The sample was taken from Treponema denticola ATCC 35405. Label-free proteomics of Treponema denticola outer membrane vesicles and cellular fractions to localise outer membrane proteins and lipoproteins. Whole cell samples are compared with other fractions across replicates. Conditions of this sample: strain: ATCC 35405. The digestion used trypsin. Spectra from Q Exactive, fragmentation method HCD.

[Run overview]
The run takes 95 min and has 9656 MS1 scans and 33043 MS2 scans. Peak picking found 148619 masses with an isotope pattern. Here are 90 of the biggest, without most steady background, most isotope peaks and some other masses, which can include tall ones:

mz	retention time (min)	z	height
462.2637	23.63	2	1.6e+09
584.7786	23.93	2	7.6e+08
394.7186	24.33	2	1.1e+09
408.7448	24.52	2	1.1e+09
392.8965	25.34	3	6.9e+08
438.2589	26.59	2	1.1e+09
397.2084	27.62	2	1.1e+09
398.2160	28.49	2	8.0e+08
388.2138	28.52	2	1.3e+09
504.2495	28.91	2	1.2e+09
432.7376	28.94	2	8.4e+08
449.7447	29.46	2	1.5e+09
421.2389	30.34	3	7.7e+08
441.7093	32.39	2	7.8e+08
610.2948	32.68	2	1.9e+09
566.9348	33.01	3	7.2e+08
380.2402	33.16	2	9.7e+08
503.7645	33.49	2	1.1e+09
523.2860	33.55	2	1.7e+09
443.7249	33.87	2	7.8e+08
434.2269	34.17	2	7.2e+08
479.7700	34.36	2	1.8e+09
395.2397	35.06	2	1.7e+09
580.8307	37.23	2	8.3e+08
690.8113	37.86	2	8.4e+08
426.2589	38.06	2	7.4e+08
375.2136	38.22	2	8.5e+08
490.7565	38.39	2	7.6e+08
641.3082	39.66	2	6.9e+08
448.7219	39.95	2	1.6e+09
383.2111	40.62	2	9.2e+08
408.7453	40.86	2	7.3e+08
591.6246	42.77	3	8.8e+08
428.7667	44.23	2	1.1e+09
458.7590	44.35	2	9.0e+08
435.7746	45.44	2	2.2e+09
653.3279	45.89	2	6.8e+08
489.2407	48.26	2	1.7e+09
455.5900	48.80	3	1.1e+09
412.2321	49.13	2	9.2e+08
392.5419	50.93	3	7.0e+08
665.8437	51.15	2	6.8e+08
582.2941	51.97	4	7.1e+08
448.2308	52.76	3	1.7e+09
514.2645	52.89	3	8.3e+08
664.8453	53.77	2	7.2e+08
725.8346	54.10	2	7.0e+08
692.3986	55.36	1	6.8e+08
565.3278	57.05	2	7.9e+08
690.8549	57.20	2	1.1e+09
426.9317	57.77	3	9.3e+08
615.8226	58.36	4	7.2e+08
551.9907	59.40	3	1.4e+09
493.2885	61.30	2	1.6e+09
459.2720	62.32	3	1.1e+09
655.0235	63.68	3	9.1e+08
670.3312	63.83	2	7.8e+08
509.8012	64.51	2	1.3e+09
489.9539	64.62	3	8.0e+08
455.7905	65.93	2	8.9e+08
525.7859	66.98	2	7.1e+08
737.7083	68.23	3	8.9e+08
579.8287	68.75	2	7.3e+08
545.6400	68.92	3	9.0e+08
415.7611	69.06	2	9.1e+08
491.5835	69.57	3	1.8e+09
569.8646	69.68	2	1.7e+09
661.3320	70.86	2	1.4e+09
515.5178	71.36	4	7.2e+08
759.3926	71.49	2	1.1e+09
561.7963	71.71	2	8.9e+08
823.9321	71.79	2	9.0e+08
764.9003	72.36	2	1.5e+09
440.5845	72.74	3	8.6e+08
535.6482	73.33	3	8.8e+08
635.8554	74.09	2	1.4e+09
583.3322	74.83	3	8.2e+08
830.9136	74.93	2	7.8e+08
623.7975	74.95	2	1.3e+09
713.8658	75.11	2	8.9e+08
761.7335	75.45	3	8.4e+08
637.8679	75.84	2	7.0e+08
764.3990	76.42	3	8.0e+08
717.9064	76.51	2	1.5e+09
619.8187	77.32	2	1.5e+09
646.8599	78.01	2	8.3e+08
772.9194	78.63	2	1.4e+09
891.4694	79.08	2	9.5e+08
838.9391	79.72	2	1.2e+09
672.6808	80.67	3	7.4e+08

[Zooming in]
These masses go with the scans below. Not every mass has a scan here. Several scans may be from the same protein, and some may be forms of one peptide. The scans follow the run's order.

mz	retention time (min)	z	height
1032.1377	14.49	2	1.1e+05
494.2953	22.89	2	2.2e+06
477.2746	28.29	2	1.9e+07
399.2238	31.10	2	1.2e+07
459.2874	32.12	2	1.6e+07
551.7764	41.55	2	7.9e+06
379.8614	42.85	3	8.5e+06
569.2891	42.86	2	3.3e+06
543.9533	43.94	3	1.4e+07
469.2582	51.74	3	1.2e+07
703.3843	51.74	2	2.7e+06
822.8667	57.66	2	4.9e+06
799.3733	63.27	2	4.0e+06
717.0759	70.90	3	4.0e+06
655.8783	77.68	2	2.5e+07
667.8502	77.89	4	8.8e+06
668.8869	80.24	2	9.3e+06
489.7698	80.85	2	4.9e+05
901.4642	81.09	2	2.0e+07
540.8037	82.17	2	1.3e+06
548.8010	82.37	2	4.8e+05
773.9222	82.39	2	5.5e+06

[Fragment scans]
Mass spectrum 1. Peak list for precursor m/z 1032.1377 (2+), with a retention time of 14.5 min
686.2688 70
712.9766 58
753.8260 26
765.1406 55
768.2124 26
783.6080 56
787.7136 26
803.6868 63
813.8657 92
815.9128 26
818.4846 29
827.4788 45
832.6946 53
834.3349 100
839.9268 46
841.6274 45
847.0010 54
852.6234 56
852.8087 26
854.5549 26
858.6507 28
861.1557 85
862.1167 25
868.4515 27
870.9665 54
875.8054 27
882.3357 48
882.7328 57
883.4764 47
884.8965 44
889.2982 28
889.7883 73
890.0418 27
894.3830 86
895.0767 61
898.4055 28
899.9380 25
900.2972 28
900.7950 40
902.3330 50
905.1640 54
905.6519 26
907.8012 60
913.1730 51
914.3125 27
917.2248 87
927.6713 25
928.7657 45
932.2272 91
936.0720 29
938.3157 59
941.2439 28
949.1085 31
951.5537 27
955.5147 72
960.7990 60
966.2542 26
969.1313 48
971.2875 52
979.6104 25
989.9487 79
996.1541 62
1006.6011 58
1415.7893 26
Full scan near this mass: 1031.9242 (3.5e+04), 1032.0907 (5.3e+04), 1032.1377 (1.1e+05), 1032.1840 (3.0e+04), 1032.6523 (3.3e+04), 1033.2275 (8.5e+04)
Peak assignments: none
Interpretation: no peptide assigned

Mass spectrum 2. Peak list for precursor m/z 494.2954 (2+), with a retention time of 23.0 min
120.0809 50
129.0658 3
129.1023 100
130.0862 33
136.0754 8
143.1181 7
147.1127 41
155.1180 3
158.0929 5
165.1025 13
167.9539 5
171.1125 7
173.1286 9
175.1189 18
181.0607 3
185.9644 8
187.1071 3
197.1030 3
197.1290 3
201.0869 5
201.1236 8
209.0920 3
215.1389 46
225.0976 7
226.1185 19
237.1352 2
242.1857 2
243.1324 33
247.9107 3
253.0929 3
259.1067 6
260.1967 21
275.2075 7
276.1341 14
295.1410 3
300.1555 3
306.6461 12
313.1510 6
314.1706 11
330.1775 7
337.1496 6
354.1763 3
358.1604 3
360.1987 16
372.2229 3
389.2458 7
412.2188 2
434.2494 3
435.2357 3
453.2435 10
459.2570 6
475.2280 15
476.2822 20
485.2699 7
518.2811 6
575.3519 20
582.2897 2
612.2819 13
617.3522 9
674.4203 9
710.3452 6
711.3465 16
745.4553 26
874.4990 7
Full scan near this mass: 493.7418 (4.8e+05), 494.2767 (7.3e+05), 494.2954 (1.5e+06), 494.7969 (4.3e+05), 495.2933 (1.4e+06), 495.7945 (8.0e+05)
Peak assignments:
* 129.1023 = y1-H2O
* 130.0862 = y1-NH3
* 147.1127 = y1
* 215.1389 = a2
* 243.1324 = b2
* 275.2075 = y2
* 300.1555 = int(EAV)
* 314.1706 = b3
* 330.1775 = int(SNK)
* 372.2229 = y3-NH3
* 389.2458 = y3
* 459.2570 = y4-NH3
* 476.2822 = y4
* 575.3519 = y5
* 674.4203 = y6
* 745.4553 = y7
* 874.4990 = y8
Interpretation: IEAVVSNKK
P(correct): 0.99
Source protein: Phosphoribosylglycinamide formyltransferase (purN, Q73LG7)

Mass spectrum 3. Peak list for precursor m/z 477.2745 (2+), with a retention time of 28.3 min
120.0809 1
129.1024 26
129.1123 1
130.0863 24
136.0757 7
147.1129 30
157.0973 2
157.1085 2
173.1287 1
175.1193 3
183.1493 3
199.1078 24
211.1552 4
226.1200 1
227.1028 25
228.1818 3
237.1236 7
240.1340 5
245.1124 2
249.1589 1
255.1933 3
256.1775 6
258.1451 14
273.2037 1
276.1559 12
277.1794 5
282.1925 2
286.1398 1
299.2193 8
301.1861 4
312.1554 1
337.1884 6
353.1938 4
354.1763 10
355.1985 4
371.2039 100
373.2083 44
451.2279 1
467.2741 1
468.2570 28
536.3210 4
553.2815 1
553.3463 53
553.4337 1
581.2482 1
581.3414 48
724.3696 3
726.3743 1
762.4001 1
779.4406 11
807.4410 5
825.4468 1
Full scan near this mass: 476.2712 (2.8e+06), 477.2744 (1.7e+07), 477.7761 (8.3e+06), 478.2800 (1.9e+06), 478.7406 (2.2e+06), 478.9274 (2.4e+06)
Peak assignments:
* 129.1024 = y1-H2O
* 129.1123 = a1
* 130.0863 = y1-NH3
* 147.1129 = y1
* 199.1078 = int(PE-CO)
* 226.1200 = b4-NH3++
* 227.1028 = int(PE)
* 228.1818 = a2
* 256.1775 = b2
* 258.1451 = y2-H2O
* 276.1559 = y2
* 312.1554 = int(VDP)
* 353.1938 = b3-H2O
* 354.1763 = b3-NH3
* 355.1985 = y3-H2O
* 371.2039 = b3
* 373.2083 = y3
* 451.2279 = b4-NH3
* 468.2570 = b4
* 553.3463 = a5
* 581.3414 = b5
* 779.4406 = a7
* 807.4410 = b7
Interpretation: RVDPIPEK
P(correct): 0.99
Source protein: Transporter gate domain protein (TDE_2325, Q73K94)

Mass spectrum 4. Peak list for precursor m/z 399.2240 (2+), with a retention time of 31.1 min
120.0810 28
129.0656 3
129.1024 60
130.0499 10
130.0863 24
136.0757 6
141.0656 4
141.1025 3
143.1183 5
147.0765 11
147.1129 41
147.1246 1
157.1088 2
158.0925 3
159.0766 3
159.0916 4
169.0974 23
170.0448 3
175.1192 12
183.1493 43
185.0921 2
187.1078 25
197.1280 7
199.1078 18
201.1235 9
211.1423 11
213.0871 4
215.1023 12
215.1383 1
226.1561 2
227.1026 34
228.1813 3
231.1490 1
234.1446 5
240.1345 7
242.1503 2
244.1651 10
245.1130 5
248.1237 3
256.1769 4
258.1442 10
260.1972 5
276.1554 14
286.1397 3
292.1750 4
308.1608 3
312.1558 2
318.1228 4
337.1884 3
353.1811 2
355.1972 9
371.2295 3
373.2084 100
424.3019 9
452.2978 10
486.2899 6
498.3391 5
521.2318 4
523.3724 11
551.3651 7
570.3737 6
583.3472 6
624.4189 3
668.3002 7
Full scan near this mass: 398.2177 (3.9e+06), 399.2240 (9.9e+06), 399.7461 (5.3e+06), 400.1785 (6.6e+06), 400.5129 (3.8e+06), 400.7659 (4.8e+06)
Relative to scan 3, the neutral mass is about 156.10 Da lighter. Recurring here: that scan's y1, y2 and y3. Moved by the same mass: that scan's b3 to 215.1023 (b2 here), b4 to 312.1558 (b3 here).
Peak assignments:
* 129.1024 = y1-H2O
* 130.0863 = y1-NH3
* 147.1129 = y1
* 187.1078 = a2
* 215.1023 = b2
* 258.1442 = y2-H2O
* 276.1554 = y2
* 292.1750 = y5++
* 312.1558 = b3
* 355.1972 = y3-H2O
* 373.2084 = y3
* 486.2899 = y4
* 583.3472 = y5
Interpretation: VDPIPEK
P(correct): 0.98
Source protein: Transporter gate domain protein (TDE_2325, Q73K94)

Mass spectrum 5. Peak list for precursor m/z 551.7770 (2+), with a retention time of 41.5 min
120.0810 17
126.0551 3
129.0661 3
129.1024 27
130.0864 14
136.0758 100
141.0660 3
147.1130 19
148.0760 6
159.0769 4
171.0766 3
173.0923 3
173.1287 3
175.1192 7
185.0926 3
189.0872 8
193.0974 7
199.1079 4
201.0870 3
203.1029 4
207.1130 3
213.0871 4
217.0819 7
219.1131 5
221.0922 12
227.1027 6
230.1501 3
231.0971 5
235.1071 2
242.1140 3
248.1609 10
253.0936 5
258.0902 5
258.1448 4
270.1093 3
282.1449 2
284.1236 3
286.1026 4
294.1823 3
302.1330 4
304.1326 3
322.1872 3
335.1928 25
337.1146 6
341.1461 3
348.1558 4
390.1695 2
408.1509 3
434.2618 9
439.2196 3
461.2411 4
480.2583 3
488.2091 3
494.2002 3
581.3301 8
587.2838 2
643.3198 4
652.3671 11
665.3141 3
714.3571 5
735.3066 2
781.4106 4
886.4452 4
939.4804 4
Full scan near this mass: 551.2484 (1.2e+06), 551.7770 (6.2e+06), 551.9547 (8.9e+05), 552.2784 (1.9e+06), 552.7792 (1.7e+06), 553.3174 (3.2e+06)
Peak assignments:
* 120.0810 = immonium F
* 129.1024 = y1-H2O
* 130.0864 = y1-NH3
* 136.0758 = immonium Y
* 141.0660 = int(GT-H2O)
* 147.1130 = y1
* 159.0769 = int(GT)
* 171.0766 = int(ST-H2O)
* 173.0923 = int(EA-CO)
* 189.0872 = int(ST)
* 193.0974 = a2
* 201.0870 = int(EA)
* 203.1029 = int(TE-CO)
* 213.0871 = int(TE-H2O)
* 219.1131 = int(AF)
* 221.0922 = b2
* 230.1501 = y2-H2O
* 231.0971 = int(TE)
* 248.1609 = y2
* 284.1236 = int(TEA-H2O)
* 302.1330 = int(TEA)
* 304.1326 = b3-H2O
* 335.1928 = y3
* 348.1558 = int(EAF)
* 434.2618 = y4
* 461.2411 = y9-H2O++
* 581.3301 = y5
* 652.3671 = y6
* 781.4106 = y7
* 939.4804 = y9
Interpretation: YGTEAFVSTK
P(correct): 0.99
Source protein: Transporter gate domain protein (TDE_2325, Q73K94)

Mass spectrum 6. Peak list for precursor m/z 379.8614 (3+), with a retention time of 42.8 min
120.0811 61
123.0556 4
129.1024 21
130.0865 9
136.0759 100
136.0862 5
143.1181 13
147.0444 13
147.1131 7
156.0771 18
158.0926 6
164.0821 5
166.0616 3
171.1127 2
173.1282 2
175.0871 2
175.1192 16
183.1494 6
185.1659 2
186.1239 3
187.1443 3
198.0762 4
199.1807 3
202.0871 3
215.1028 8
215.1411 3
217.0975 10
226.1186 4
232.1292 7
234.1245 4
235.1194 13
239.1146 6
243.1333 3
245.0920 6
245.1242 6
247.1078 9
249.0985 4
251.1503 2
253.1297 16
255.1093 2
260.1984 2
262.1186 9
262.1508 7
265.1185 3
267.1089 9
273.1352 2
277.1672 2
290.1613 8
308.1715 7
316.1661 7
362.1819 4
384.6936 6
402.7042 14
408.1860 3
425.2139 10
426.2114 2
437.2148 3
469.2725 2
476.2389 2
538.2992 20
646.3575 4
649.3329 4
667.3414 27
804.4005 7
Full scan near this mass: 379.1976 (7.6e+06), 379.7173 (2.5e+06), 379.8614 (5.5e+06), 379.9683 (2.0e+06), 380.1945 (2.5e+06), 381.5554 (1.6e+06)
Peak assignments:
* 136.0759 = immonium Y
* 158.0926 = y1-NH3
* 175.1192 = y1
* 245.1242 = y2-NH3
* 262.1508 = y2
* 308.1715 = int(GIH)
* 316.1661 = b3-H2O
* 402.7042 = y6++
* 408.1860 = y3-NH3
* 425.2139 = y3
* 437.2148 = int(GIHE)
* 538.2992 = y4
* 649.3329 = y5-H2O
* 667.3414 = y5
* 804.4005 = y6
Interpretation: YGIHELYSR
P(correct): 0.99
Source protein: DHH superfamily protein (TDE_2122, Q73KU5)

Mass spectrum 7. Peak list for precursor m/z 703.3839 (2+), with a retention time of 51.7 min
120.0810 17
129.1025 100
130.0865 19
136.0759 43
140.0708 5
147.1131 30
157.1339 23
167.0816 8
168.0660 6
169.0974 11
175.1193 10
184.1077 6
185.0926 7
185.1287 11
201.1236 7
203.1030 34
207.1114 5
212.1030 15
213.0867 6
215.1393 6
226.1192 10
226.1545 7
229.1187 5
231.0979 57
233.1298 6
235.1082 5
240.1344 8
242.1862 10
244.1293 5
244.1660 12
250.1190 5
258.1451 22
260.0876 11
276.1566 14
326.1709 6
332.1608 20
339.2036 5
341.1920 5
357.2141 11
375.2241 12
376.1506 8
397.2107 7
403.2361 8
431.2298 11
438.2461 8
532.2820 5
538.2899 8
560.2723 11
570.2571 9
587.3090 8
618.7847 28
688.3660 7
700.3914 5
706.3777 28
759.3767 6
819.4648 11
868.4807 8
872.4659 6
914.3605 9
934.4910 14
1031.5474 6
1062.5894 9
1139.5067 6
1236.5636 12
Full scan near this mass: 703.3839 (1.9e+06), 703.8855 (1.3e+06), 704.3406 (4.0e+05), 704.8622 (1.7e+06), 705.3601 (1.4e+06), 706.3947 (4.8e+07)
Peak assignments:
* 129.1025 = y1-H2O
* 130.0865 = y1-NH3
* 136.0759 = immonium Y
* 147.1131 = y1
* 169.0974 = int(PA)
* 201.1236 = int(DL-CO)
* 203.1030 = a2
* 213.0867 = b2-H2O
* 229.1187 = int(DL)
* 231.0979 = b2
* 235.1082 = int(AY)
* 242.1862 = int(IK)
* 244.1293 = int(KD)
* 258.1451 = y2-H2O
* 276.1566 = y2
* 326.1709 = b3-H2O
* 332.1608 = int(PAY)
* 357.2141 = y3-H2O
* 375.2241 = y3
* 397.2107 = int(DLPA)
* 431.2298 = int(PAYV)
* 538.2899 = y4
* 560.2723 = int(PAYVE)
* 587.3090 = b5
* 688.3660 = y6-H2O
* 700.3914 = b6
* 706.3777 = y6
* 819.4648 = y7
* 868.4807 = b8
* 934.4910 = y8
* 1031.5474 = b9
* 1062.5894 = y9
Interpretation: TEIKDLPAYVEK
P(correct): 0.99
Source protein: DHH superfamily protein (TDE_2122, Q73KU5)
Looks chimeric with: SGDFQLFSSPHGK, 2+, precursor 703.84. Ions: b3 260.0876, y3 341.1920, y4 438.2461, y7 759.3767, y8 872.4659

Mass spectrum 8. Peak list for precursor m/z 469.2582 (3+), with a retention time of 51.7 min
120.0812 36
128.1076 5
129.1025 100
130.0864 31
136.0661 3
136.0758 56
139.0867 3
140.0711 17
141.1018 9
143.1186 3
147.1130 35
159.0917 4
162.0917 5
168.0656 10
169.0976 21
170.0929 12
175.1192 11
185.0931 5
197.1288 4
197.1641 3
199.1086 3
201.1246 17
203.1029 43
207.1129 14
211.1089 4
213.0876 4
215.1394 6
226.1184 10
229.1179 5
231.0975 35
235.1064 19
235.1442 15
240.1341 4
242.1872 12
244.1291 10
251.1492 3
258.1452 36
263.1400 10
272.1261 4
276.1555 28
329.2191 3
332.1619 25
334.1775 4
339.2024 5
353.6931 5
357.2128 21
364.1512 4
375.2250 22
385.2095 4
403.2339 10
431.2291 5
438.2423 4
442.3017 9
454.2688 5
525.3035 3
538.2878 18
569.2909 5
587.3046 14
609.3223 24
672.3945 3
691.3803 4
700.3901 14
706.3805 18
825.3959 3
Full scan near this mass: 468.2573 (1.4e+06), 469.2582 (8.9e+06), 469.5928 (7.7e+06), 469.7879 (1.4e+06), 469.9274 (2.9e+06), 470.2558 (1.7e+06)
The same neutral mass as scan 7, at another charge and at about the same time. Recurring here: that scan's b2, b5, b6, y1, y2, y3, y4 and y6.
Peak assignments:
* 129.1025 = y1-H2O
* 130.0864 = y1-NH3
* 136.0758 = immonium Y
* 141.1018 = int(PA-CO)
* 147.1130 = y1
* 169.0976 = int(PA)
* 201.1246 = int(DL-CO)
* 203.1029 = a2
* 207.1129 = int(AY-CO)
* 213.0876 = b2-H2O
* 229.1179 = int(DL)
* 231.0975 = b2
* 235.1064 = int(AY)
* 235.1442 = int(YV-CO)
* 242.1872 = int(IK)
* 244.1291 = int(KD)
* 258.1452 = y2-H2O
* 263.1400 = int(YV)
* 276.1555 = y2
* 332.1619 = int(PAY)
* 334.1775 = int(AYV)
* 353.6931 = y6++
* 357.2128 = y3-H2O
* 375.2250 = y3
* 431.2291 = int(PAYV)
* 454.2688 = b4-H2O
* 538.2878 = y4
* 569.2909 = b5-H2O
* 587.3046 = b5
* 609.3223 = y5
* 672.3945 = a6
* 700.3901 = b6
* 706.3805 = y6
Interpretation: TEIKDLPAYVEK
P(correct): 0.99
Source protein: DHH superfamily protein (TDE_2122, Q73KU5)

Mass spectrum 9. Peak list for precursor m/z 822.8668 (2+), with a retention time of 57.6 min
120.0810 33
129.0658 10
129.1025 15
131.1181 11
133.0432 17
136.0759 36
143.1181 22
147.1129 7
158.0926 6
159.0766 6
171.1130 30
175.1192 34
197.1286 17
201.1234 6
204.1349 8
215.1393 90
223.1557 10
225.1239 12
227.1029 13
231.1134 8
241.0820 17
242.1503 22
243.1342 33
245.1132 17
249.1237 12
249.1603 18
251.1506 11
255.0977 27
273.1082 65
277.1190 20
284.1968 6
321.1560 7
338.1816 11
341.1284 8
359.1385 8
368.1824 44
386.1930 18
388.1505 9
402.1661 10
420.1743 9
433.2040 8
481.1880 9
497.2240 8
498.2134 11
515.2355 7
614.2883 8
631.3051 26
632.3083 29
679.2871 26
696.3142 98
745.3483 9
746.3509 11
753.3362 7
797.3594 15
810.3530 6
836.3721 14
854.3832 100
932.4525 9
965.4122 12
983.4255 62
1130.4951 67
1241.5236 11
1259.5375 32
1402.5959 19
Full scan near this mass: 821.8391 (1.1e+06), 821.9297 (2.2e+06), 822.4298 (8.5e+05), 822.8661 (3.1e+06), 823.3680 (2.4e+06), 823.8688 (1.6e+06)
Peak assignments: none
Interpretation: unidentified

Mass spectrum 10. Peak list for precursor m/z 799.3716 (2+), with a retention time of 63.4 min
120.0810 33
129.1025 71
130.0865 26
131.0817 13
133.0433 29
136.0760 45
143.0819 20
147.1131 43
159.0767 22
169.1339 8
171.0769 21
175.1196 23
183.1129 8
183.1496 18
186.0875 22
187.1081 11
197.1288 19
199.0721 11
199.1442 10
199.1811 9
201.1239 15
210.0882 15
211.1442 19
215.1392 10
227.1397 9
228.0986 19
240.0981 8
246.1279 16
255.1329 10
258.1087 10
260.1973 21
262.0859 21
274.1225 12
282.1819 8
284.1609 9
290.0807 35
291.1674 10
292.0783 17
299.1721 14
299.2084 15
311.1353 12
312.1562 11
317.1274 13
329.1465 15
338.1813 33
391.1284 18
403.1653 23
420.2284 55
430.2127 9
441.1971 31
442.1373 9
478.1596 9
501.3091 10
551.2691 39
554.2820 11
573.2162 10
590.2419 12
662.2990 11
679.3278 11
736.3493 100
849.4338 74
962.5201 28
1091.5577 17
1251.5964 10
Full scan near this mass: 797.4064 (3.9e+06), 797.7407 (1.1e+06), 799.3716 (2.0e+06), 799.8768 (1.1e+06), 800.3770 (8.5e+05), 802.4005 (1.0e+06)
Peak assignments:
* 129.1025 = y1-H2O
* 130.0865 = y1-NH3
* 131.0817 = a2
* 133.0433 = immonium C(cam)
* 147.1131 = y1
* 159.0767 = b2
* 228.0986 = b3-H2O
* 260.1973 = y2
* 299.1721 = int(IGQ)
* 317.1274 = int(GQM)
* 329.1465 = b4-H2O
* 391.1284 = int(TC[Carbamidomethyl]E)
* 403.1653 = int(C[Carbamidomethyl]EI)
* 420.2284 = y3
* 430.2127 = int(IGQM)
* 478.1596 = int(STC[Carbamidomethyl]E)
* 551.2691 = y4
* 662.2990 = y5-NH3
* 679.3278 = y5
* 736.3493 = y6
* 849.4338 = y7
* 962.5201 = y8
* 1091.5577 = y9
* 1251.5964 = y10
Interpretation: ASSTC[Carbamidomethyl]EIIGQMC[Carbamidomethyl]LK
P(correct): 0.99
Source protein: DHH superfamily protein (TDE_2122, Q73KU5)

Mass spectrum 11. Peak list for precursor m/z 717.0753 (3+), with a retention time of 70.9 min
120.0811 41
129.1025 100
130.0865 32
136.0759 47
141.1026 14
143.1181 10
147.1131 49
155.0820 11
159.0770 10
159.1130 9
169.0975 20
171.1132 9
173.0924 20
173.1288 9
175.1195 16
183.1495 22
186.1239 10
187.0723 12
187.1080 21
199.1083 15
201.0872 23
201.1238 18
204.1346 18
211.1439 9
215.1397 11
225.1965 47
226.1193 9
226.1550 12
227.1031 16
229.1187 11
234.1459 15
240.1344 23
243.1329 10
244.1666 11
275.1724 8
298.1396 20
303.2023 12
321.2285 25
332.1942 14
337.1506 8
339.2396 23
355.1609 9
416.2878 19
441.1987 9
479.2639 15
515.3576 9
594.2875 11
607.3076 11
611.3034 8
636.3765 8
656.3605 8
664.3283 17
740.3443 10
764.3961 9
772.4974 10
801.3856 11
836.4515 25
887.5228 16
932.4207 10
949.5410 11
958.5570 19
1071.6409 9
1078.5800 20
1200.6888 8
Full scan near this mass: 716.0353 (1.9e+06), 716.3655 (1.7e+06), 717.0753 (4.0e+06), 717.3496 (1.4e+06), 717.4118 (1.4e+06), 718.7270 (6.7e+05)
Peak assignments: none
Interpretation: none found

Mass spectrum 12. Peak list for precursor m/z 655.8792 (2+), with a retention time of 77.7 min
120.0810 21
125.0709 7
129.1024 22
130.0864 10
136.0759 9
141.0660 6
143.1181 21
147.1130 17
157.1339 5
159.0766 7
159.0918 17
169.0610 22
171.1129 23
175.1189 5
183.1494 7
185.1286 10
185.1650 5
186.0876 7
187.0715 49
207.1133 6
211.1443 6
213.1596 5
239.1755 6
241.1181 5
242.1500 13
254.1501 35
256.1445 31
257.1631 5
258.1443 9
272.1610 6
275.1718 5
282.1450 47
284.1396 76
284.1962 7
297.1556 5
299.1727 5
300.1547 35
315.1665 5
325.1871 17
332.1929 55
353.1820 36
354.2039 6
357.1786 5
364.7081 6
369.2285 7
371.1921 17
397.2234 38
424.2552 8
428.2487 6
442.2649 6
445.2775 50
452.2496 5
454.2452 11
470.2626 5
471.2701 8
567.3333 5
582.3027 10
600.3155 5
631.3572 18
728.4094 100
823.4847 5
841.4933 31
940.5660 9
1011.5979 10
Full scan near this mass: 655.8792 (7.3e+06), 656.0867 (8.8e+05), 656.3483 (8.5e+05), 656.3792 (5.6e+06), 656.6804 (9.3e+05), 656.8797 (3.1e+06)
Peak assignments:
* 129.1024 = y1-H2O
* 130.0864 = y1-NH3
* 143.1181 = int(GI-CO)
* 147.1130 = y1
* 157.1339 = int(IA-CO)
* 159.0766 = a2
* 159.0918 = immonium W
* 169.0610 = b2-H2O
* 171.1129 = int(GI)
* 183.1494 = int(LP-CO)
* 185.1286 = int(IA)
* 185.1650 = int(VL-CO)
* 186.0876 = int(GQ)
* 187.0715 = b2
* 211.1443 = int(LP)
* 213.1596 = int(VL)
* 242.1500 = int(GIA)
* 256.1445 = int(PW-CO)
* 257.1631 = y2-H2O
* 258.1443 = y2-NH3
* 272.1610 = a3
* 275.1718 = y2
* 282.1450 = b3-H2O
* 284.1396 = int(PW)
* 284.1962 = int(IAV)
* 299.1727 = int(IGQ)
* 300.1547 = b3
* 315.1665 = y3-NH3
* 332.1929 = y3
* 353.1820 = b4-H2O
* 364.7081 = y6++
* 371.1921 = b4
* 397.2234 = int(LPW)
* 428.2487 = y4-NH3
* 442.2649 = a5
* 445.2775 = y4
* 452.2496 = b5-H2O
* 454.2452 = int(PWIG)
* 470.2626 = b5
* 582.3027 = int(PWIGQ)
* 631.3572 = y5
* 728.4094 = y6
* 841.4933 = y7
* 940.5660 = y8
* 1011.5979 = y9
Interpretation: EGIAVLPWIGQK
P(correct): 0.99
Source protein: Transporter gate domain protein (TDE_2325, Q73K94)

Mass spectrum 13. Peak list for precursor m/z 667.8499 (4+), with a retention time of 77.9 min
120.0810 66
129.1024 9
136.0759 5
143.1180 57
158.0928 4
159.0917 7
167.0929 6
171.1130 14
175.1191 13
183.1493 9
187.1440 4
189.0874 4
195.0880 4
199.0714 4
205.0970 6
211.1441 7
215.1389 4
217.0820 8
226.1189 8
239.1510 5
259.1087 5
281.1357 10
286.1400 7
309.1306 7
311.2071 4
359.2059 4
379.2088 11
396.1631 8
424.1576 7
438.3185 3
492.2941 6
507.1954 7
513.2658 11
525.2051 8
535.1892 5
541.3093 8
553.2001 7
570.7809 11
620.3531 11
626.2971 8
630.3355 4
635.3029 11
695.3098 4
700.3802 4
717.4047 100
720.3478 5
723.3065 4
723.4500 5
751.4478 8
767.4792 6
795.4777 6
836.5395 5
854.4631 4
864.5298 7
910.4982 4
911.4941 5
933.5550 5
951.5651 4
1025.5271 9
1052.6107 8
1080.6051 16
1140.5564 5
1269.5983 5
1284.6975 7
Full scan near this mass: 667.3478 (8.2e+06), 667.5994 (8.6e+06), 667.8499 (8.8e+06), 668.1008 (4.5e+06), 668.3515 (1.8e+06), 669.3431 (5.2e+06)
Peak assignments:
* 120.0810 = immonium F
* 143.1180 = a2
* 158.0928 = y1-NH3
* 167.0929 = int(GH-CO)
* 171.1130 = b2
* 175.1191 = y1
* 183.1493 = int(PI-CO)
* 189.0874 = int(SE-CO)
* 195.0880 = int(GH)
* 199.0714 = int(SE-H2O)
* 205.0970 = int(FG)
* 211.1441 = int(PI)
* 217.0820 = int(SE)
* 226.1189 = int(PGA)
* 286.1400 = b3
* 309.1306 = int(GGGH)
* 359.2059 = y7++
* 379.2088 = y3
* 492.2941 = y4
* 513.2658 = y11++
* 541.3093 = b5
* 570.7809 = y12++
* 620.3531 = y6
* 626.2971 = y13-H2O++
* 635.3029 = y13++
* 700.3802 = y7-NH3
* 717.4047 = y7
* 723.4500 = a7
* 751.4478 = b7
* 836.5395 = a8
* 854.4631 = y8
* 864.5298 = b8
* 911.4941 = y9
* 933.5550 = b9-H2O
* 951.5651 = b9
* 1025.5271 = y11
* 1052.6107 = a10
* 1080.6051 = b10
* 1140.5564 = y12
* 1269.5983 = y13
* 1284.6975 = b12
Interpretation: GIDVRPILSEFGIEDGGGHPGAIGFR at M+2
P(correct): 0.99
Source protein: DHH superfamily protein (TDE_2122, Q73KU5)

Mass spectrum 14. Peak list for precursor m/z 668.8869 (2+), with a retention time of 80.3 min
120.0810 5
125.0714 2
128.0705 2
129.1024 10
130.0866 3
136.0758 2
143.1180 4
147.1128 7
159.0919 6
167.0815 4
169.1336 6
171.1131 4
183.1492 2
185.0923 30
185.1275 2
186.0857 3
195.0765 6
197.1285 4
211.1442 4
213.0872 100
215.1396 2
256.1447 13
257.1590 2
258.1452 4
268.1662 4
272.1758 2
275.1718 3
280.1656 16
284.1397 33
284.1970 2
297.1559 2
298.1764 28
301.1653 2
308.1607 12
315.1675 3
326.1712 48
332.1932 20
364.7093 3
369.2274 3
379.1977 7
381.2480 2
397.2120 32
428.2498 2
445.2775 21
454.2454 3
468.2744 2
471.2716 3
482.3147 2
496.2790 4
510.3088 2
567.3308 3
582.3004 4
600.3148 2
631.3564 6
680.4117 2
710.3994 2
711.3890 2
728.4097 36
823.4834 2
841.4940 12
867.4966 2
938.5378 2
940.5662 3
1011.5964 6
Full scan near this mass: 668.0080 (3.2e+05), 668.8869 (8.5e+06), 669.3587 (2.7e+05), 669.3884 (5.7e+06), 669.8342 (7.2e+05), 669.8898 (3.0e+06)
Relative to scan 12, the neutral mass is about 26.02 Da heavier. The peaks in common include scan 12's y3, y4, y5, y6, y6++, y7, y8 and y9. Moved by the same mass: that scan's b2 to 213.0872, b3 to 326.1712, b4 to 397.2120, b5 to 496.2790.
Peak assignments:
* 128.0705 = a1
* 129.1024 = y1-H2O
* 130.0866 = y1-NH3
* 143.1180 = int(GI-CO)
* 147.1128 = y1
* 159.0919 = immonium W
* 171.1131 = int(GI)
* 183.1492 = int(LP-CO)
* 185.0923 = a2
* 185.1275 = int(IA)
* 186.0857 = int(GQ)
* 195.0765 = b2-H2O
* 211.1442 = int(LP)
* 213.0872 = b2
* 256.1447 = int(PW-CO)
* 257.1590 = y2-H2O
* 258.1452 = y2-NH3
* 275.1718 = y2
* 284.1397 = int(PW)
* 284.1970 = int(IAV)
* 298.1764 = a3
* 308.1607 = b3-H2O
* 315.1675 = y3-NH3
* 326.1712 = b3
* 332.1932 = y3
* 364.7093 = y6++
* 379.1977 = b4-H2O
* 381.2480 = int(AVLP)
* 397.2120 = b4
* 428.2498 = y4-NH3
* 445.2775 = y4
* 454.2454 = int(PWIG)
* 496.2790 = b5
* 510.3088 = int(LPWI)
* 582.3004 = int(PWIGQ)
* 631.3564 = y5
* 711.3890 = y6-NH3
* 728.4097 = y6
* 841.4940 = y7
* 940.5662 = y8
* 1011.5964 = y9
Interpretation: [Delta:H(2)C(2)]-EGIAVLPWIGQK
P(correct): 0.90
Source protein: Transporter gate domain protein (TDE_2325, Q73K94)

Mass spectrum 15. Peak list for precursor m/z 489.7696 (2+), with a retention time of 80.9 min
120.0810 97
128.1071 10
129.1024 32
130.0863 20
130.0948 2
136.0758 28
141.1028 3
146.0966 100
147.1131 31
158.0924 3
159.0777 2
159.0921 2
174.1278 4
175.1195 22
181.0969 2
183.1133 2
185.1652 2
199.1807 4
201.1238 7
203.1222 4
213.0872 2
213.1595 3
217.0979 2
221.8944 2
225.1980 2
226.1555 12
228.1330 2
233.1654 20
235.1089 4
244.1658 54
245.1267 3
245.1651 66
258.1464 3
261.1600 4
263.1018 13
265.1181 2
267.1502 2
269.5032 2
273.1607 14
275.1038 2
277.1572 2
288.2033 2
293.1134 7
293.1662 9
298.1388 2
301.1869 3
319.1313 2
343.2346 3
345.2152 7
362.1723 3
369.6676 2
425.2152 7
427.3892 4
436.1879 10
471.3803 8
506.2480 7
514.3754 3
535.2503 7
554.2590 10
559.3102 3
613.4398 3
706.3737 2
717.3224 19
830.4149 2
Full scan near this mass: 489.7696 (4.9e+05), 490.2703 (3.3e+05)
Peak assignments: none
Interpretation: none found

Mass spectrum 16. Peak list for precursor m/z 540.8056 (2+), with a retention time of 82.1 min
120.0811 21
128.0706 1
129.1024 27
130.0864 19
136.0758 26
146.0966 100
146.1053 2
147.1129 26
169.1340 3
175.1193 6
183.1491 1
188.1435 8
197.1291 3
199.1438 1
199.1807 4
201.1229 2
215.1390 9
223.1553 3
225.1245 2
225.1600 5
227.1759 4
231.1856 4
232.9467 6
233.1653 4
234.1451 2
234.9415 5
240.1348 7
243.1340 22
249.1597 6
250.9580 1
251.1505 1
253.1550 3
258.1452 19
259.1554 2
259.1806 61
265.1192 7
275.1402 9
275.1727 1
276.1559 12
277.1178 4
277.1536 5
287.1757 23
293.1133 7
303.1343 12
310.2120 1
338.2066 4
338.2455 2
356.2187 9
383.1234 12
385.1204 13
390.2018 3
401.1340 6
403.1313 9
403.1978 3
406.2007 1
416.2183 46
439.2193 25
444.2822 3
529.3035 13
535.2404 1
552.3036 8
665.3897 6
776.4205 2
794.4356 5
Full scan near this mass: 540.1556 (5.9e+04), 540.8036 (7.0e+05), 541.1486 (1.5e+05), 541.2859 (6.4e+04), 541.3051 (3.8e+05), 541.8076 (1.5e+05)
Peak assignments:
* 120.0811 = immonium F
* 129.1024 = y1-H2O
* 130.0864 = y1-NH3
* 136.0758 = immonium Y
* 147.1129 = y1
* 199.1807 = int(LI-CO)
* 215.1390 = int(EL-CO)
* 225.1245 = int(EL-H2O)
* 227.1759 = int(LI)
* 243.1340 = int(EL)
* 249.1597 = int(IY-CO)
* 258.1452 = y2-H2O
* 259.1806 = a2
* 265.1192 = int(YE-CO)
* 276.1559 = y2
* 277.1178 = int(FE)
* 277.1536 = int(IY)
* 287.1757 = b2
* 293.1133 = int(YE)
* 338.2066 = int(ELI-H2O)
* 356.2187 = int(ELI)
* 390.2018 = int(FEL)
* 406.2007 = int(IYE)
* 416.2183 = b3
* 439.2193 = y3
* 529.3035 = b4
* 552.3036 = y4
* 665.3897 = y5
* 776.4205 = y6-H2O
* 794.4356 = y6
Interpretation: [Delta:H(2)C(2)]-IFELIYEK
P(correct): 0.90
Source protein: DHH superfamily protein (TDE_2122, Q73KU5)

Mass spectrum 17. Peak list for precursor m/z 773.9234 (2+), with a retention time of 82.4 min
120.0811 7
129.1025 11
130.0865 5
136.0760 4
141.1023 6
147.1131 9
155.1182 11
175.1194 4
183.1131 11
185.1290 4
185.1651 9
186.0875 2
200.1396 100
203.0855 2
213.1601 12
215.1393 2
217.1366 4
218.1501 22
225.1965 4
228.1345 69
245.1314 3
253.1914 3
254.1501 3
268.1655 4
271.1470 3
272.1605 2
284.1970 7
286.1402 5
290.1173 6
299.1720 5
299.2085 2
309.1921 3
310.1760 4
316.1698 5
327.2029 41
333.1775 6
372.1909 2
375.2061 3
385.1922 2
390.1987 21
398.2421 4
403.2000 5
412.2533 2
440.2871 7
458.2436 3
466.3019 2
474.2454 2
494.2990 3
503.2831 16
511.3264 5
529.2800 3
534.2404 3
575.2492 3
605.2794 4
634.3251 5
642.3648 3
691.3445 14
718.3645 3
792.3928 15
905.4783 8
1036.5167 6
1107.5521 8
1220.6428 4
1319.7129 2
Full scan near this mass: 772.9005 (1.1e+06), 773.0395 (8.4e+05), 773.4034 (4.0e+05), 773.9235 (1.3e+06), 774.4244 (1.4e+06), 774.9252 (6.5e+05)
Peak assignments:
* 129.1025 = y1-H2O
* 130.0865 = y1-NH3
* 147.1131 = y1
* 185.1290 = int(LA)
* 185.1651 = int(IV-CO)
* 200.1396 = a2
* 203.0855 = int(AM)
* 213.1601 = int(IV)
* 215.1393 = int(LT)
* 217.1366 = int(ML-CO)
* 218.1501 = y2
* 228.1345 = b2
* 245.1314 = int(ML)
* 254.1501 = int(LTG-H2O)
* 272.1605 = int(LTG)
* 284.1970 = int(VLA)
* 286.1402 = int(IGD)
* 290.1173 = int(TGM)
* 299.2085 = a3
* 309.1921 = b3-H2O
* 310.1760 = b3-NH3
* 316.1698 = int(LAM)
* 327.2029 = b3
* 333.1775 = y3
* 372.1909 = y4-H2O
* 390.1987 = y4
* 403.2000 = int(MLTG)
* 440.2871 = b4
* 494.2990 = b5-NH3
* 503.2831 = y5
* 511.3264 = b5
* 634.3251 = y6
* 642.3648 = b6
* 691.3445 = y7
* 792.3928 = y8
* 905.4783 = y9
* 1036.5167 = y10
* 1107.5521 = y11
* 1220.6428 = y12
* 1319.7129 = y13
Interpretation: NIVLAMLTGMIGDAK
P(correct): 0.99
Source protein: DHH superfamily protein (TDE_2122, Q73KU5)

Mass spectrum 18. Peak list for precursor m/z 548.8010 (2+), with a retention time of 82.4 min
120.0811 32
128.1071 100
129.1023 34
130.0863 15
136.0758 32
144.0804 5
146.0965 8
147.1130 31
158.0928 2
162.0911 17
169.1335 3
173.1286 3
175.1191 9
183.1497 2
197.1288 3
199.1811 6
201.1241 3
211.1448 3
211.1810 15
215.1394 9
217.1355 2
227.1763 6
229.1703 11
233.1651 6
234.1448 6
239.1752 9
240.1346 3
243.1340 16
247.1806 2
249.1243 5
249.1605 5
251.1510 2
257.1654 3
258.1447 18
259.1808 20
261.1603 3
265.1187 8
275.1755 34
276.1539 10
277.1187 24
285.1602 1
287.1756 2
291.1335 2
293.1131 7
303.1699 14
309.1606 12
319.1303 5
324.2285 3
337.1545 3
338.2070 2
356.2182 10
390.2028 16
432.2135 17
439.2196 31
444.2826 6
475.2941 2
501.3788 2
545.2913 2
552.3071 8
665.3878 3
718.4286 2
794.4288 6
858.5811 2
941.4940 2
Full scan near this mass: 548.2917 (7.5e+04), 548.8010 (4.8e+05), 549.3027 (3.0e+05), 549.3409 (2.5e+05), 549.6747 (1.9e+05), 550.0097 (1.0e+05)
Compared with scan 16, this peptide measures about 15.99 Da heavier. Shared peaks include that scan's y1, y2, y3, y4, y5 and y6. Moved by the same mass: scan 16's b2 to 303.1699, b3 to 432.2135, b4 to 545.2913.
Peak assignments:
* 120.0811 = immonium F
* 128.1071 = a1
* 129.1023 = y1-H2O
* 130.0863 = y1-NH3
* 136.0758 = immonium Y
* 147.1130 = y1
* 199.1811 = int(LI-CO)
* 215.1394 = int(EL-CO)
* 227.1763 = int(LI)
* 243.1340 = int(EL)
* 249.1243 = int(FE-CO)
* 258.1447 = y2-H2O
* 265.1187 = int(YE-CO)
* 275.1755 = a2
* 276.1539 = y2
* 277.1187 = int(FE)
* 285.1602 = b2-H2O
* 293.1131 = int(YE)
* 303.1699 = b2
* 338.2070 = int(ELI-H2O)
* 356.2182 = int(ELI)
* 390.2028 = int(FEL)
* 432.2135 = b3
* 439.2196 = y3
* 545.2913 = b4
* 552.3071 = y4
* 665.3878 = y5
* 794.4288 = y6
* 941.4940 = y7
Interpretation: [Acetyl]-IFELIYEK
P(correct): 0.90
Source protein: DHH superfamily protein (TDE_2122, Q73KU5)

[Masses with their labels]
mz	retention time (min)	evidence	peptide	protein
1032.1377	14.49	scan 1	not assigned	-
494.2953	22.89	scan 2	IEAVVSNKK	purN
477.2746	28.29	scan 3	RVDPIPEK	Transporter gate domain protein (Q73K94)
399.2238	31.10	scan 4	VDPIPEK	Transporter gate domain protein (Q73K94)
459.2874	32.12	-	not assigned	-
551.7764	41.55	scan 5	YGTEAFVSTK	Transporter gate domain protein (Q73K94)
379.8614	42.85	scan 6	YGIHELYSR	DHH superfamily protein (Q73KU5)
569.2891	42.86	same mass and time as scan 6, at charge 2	YGIHELYSR	DHH superfamily protein (Q73KU5)
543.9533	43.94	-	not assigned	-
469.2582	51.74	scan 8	TEIKDLPAYVEK	DHH superfamily protein (Q73KU5)
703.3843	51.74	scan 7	TEIKDLPAYVEK	DHH superfamily protein (Q73KU5)
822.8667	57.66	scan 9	not assigned	-
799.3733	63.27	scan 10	ASSTC[Carbamidomethyl]EIIGQMC[Carbamidomethyl]LK	DHH superfamily protein (Q73KU5)
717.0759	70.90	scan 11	not assigned	-
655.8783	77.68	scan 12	EGIAVLPWIGQK	Transporter gate domain protein (Q73K94)
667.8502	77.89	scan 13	GIDVRPILSEFGIEDGGGHPGAIGFR at M+2	DHH superfamily protein (Q73KU5)
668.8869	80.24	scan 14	[Delta:H(2)C(2)]-EGIAVLPWIGQK	Transporter gate domain protein (Q73K94)
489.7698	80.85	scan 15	not assigned	-
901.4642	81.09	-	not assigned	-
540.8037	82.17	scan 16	[Delta:H(2)C(2)]-IFELIYEK	DHH superfamily protein (Q73KU5)
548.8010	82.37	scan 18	[Acetyl]-IFELIYEK	DHH superfamily protein (Q73KU5)
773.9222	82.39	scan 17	NIVLAMLTGMIGDAK	DHH superfamily protein (Q73KU5)

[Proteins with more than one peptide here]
- Scans 3, 4, 5, 12 and 14: 4 peptides of Transporter gate domain protein (TDE_2325, Q73K94). These scans cover residues 189-206 and 267-278 of its 381 residues.
- Scans 6, 7, 8, 10, 13, 16, 17 and 18: 6 peptides of DHH superfamily protein (TDE_2122, Q73KU5). These scans cover residues 26-33, 159-172, 183-206, 343-368 and 372-383 of its 394 residues.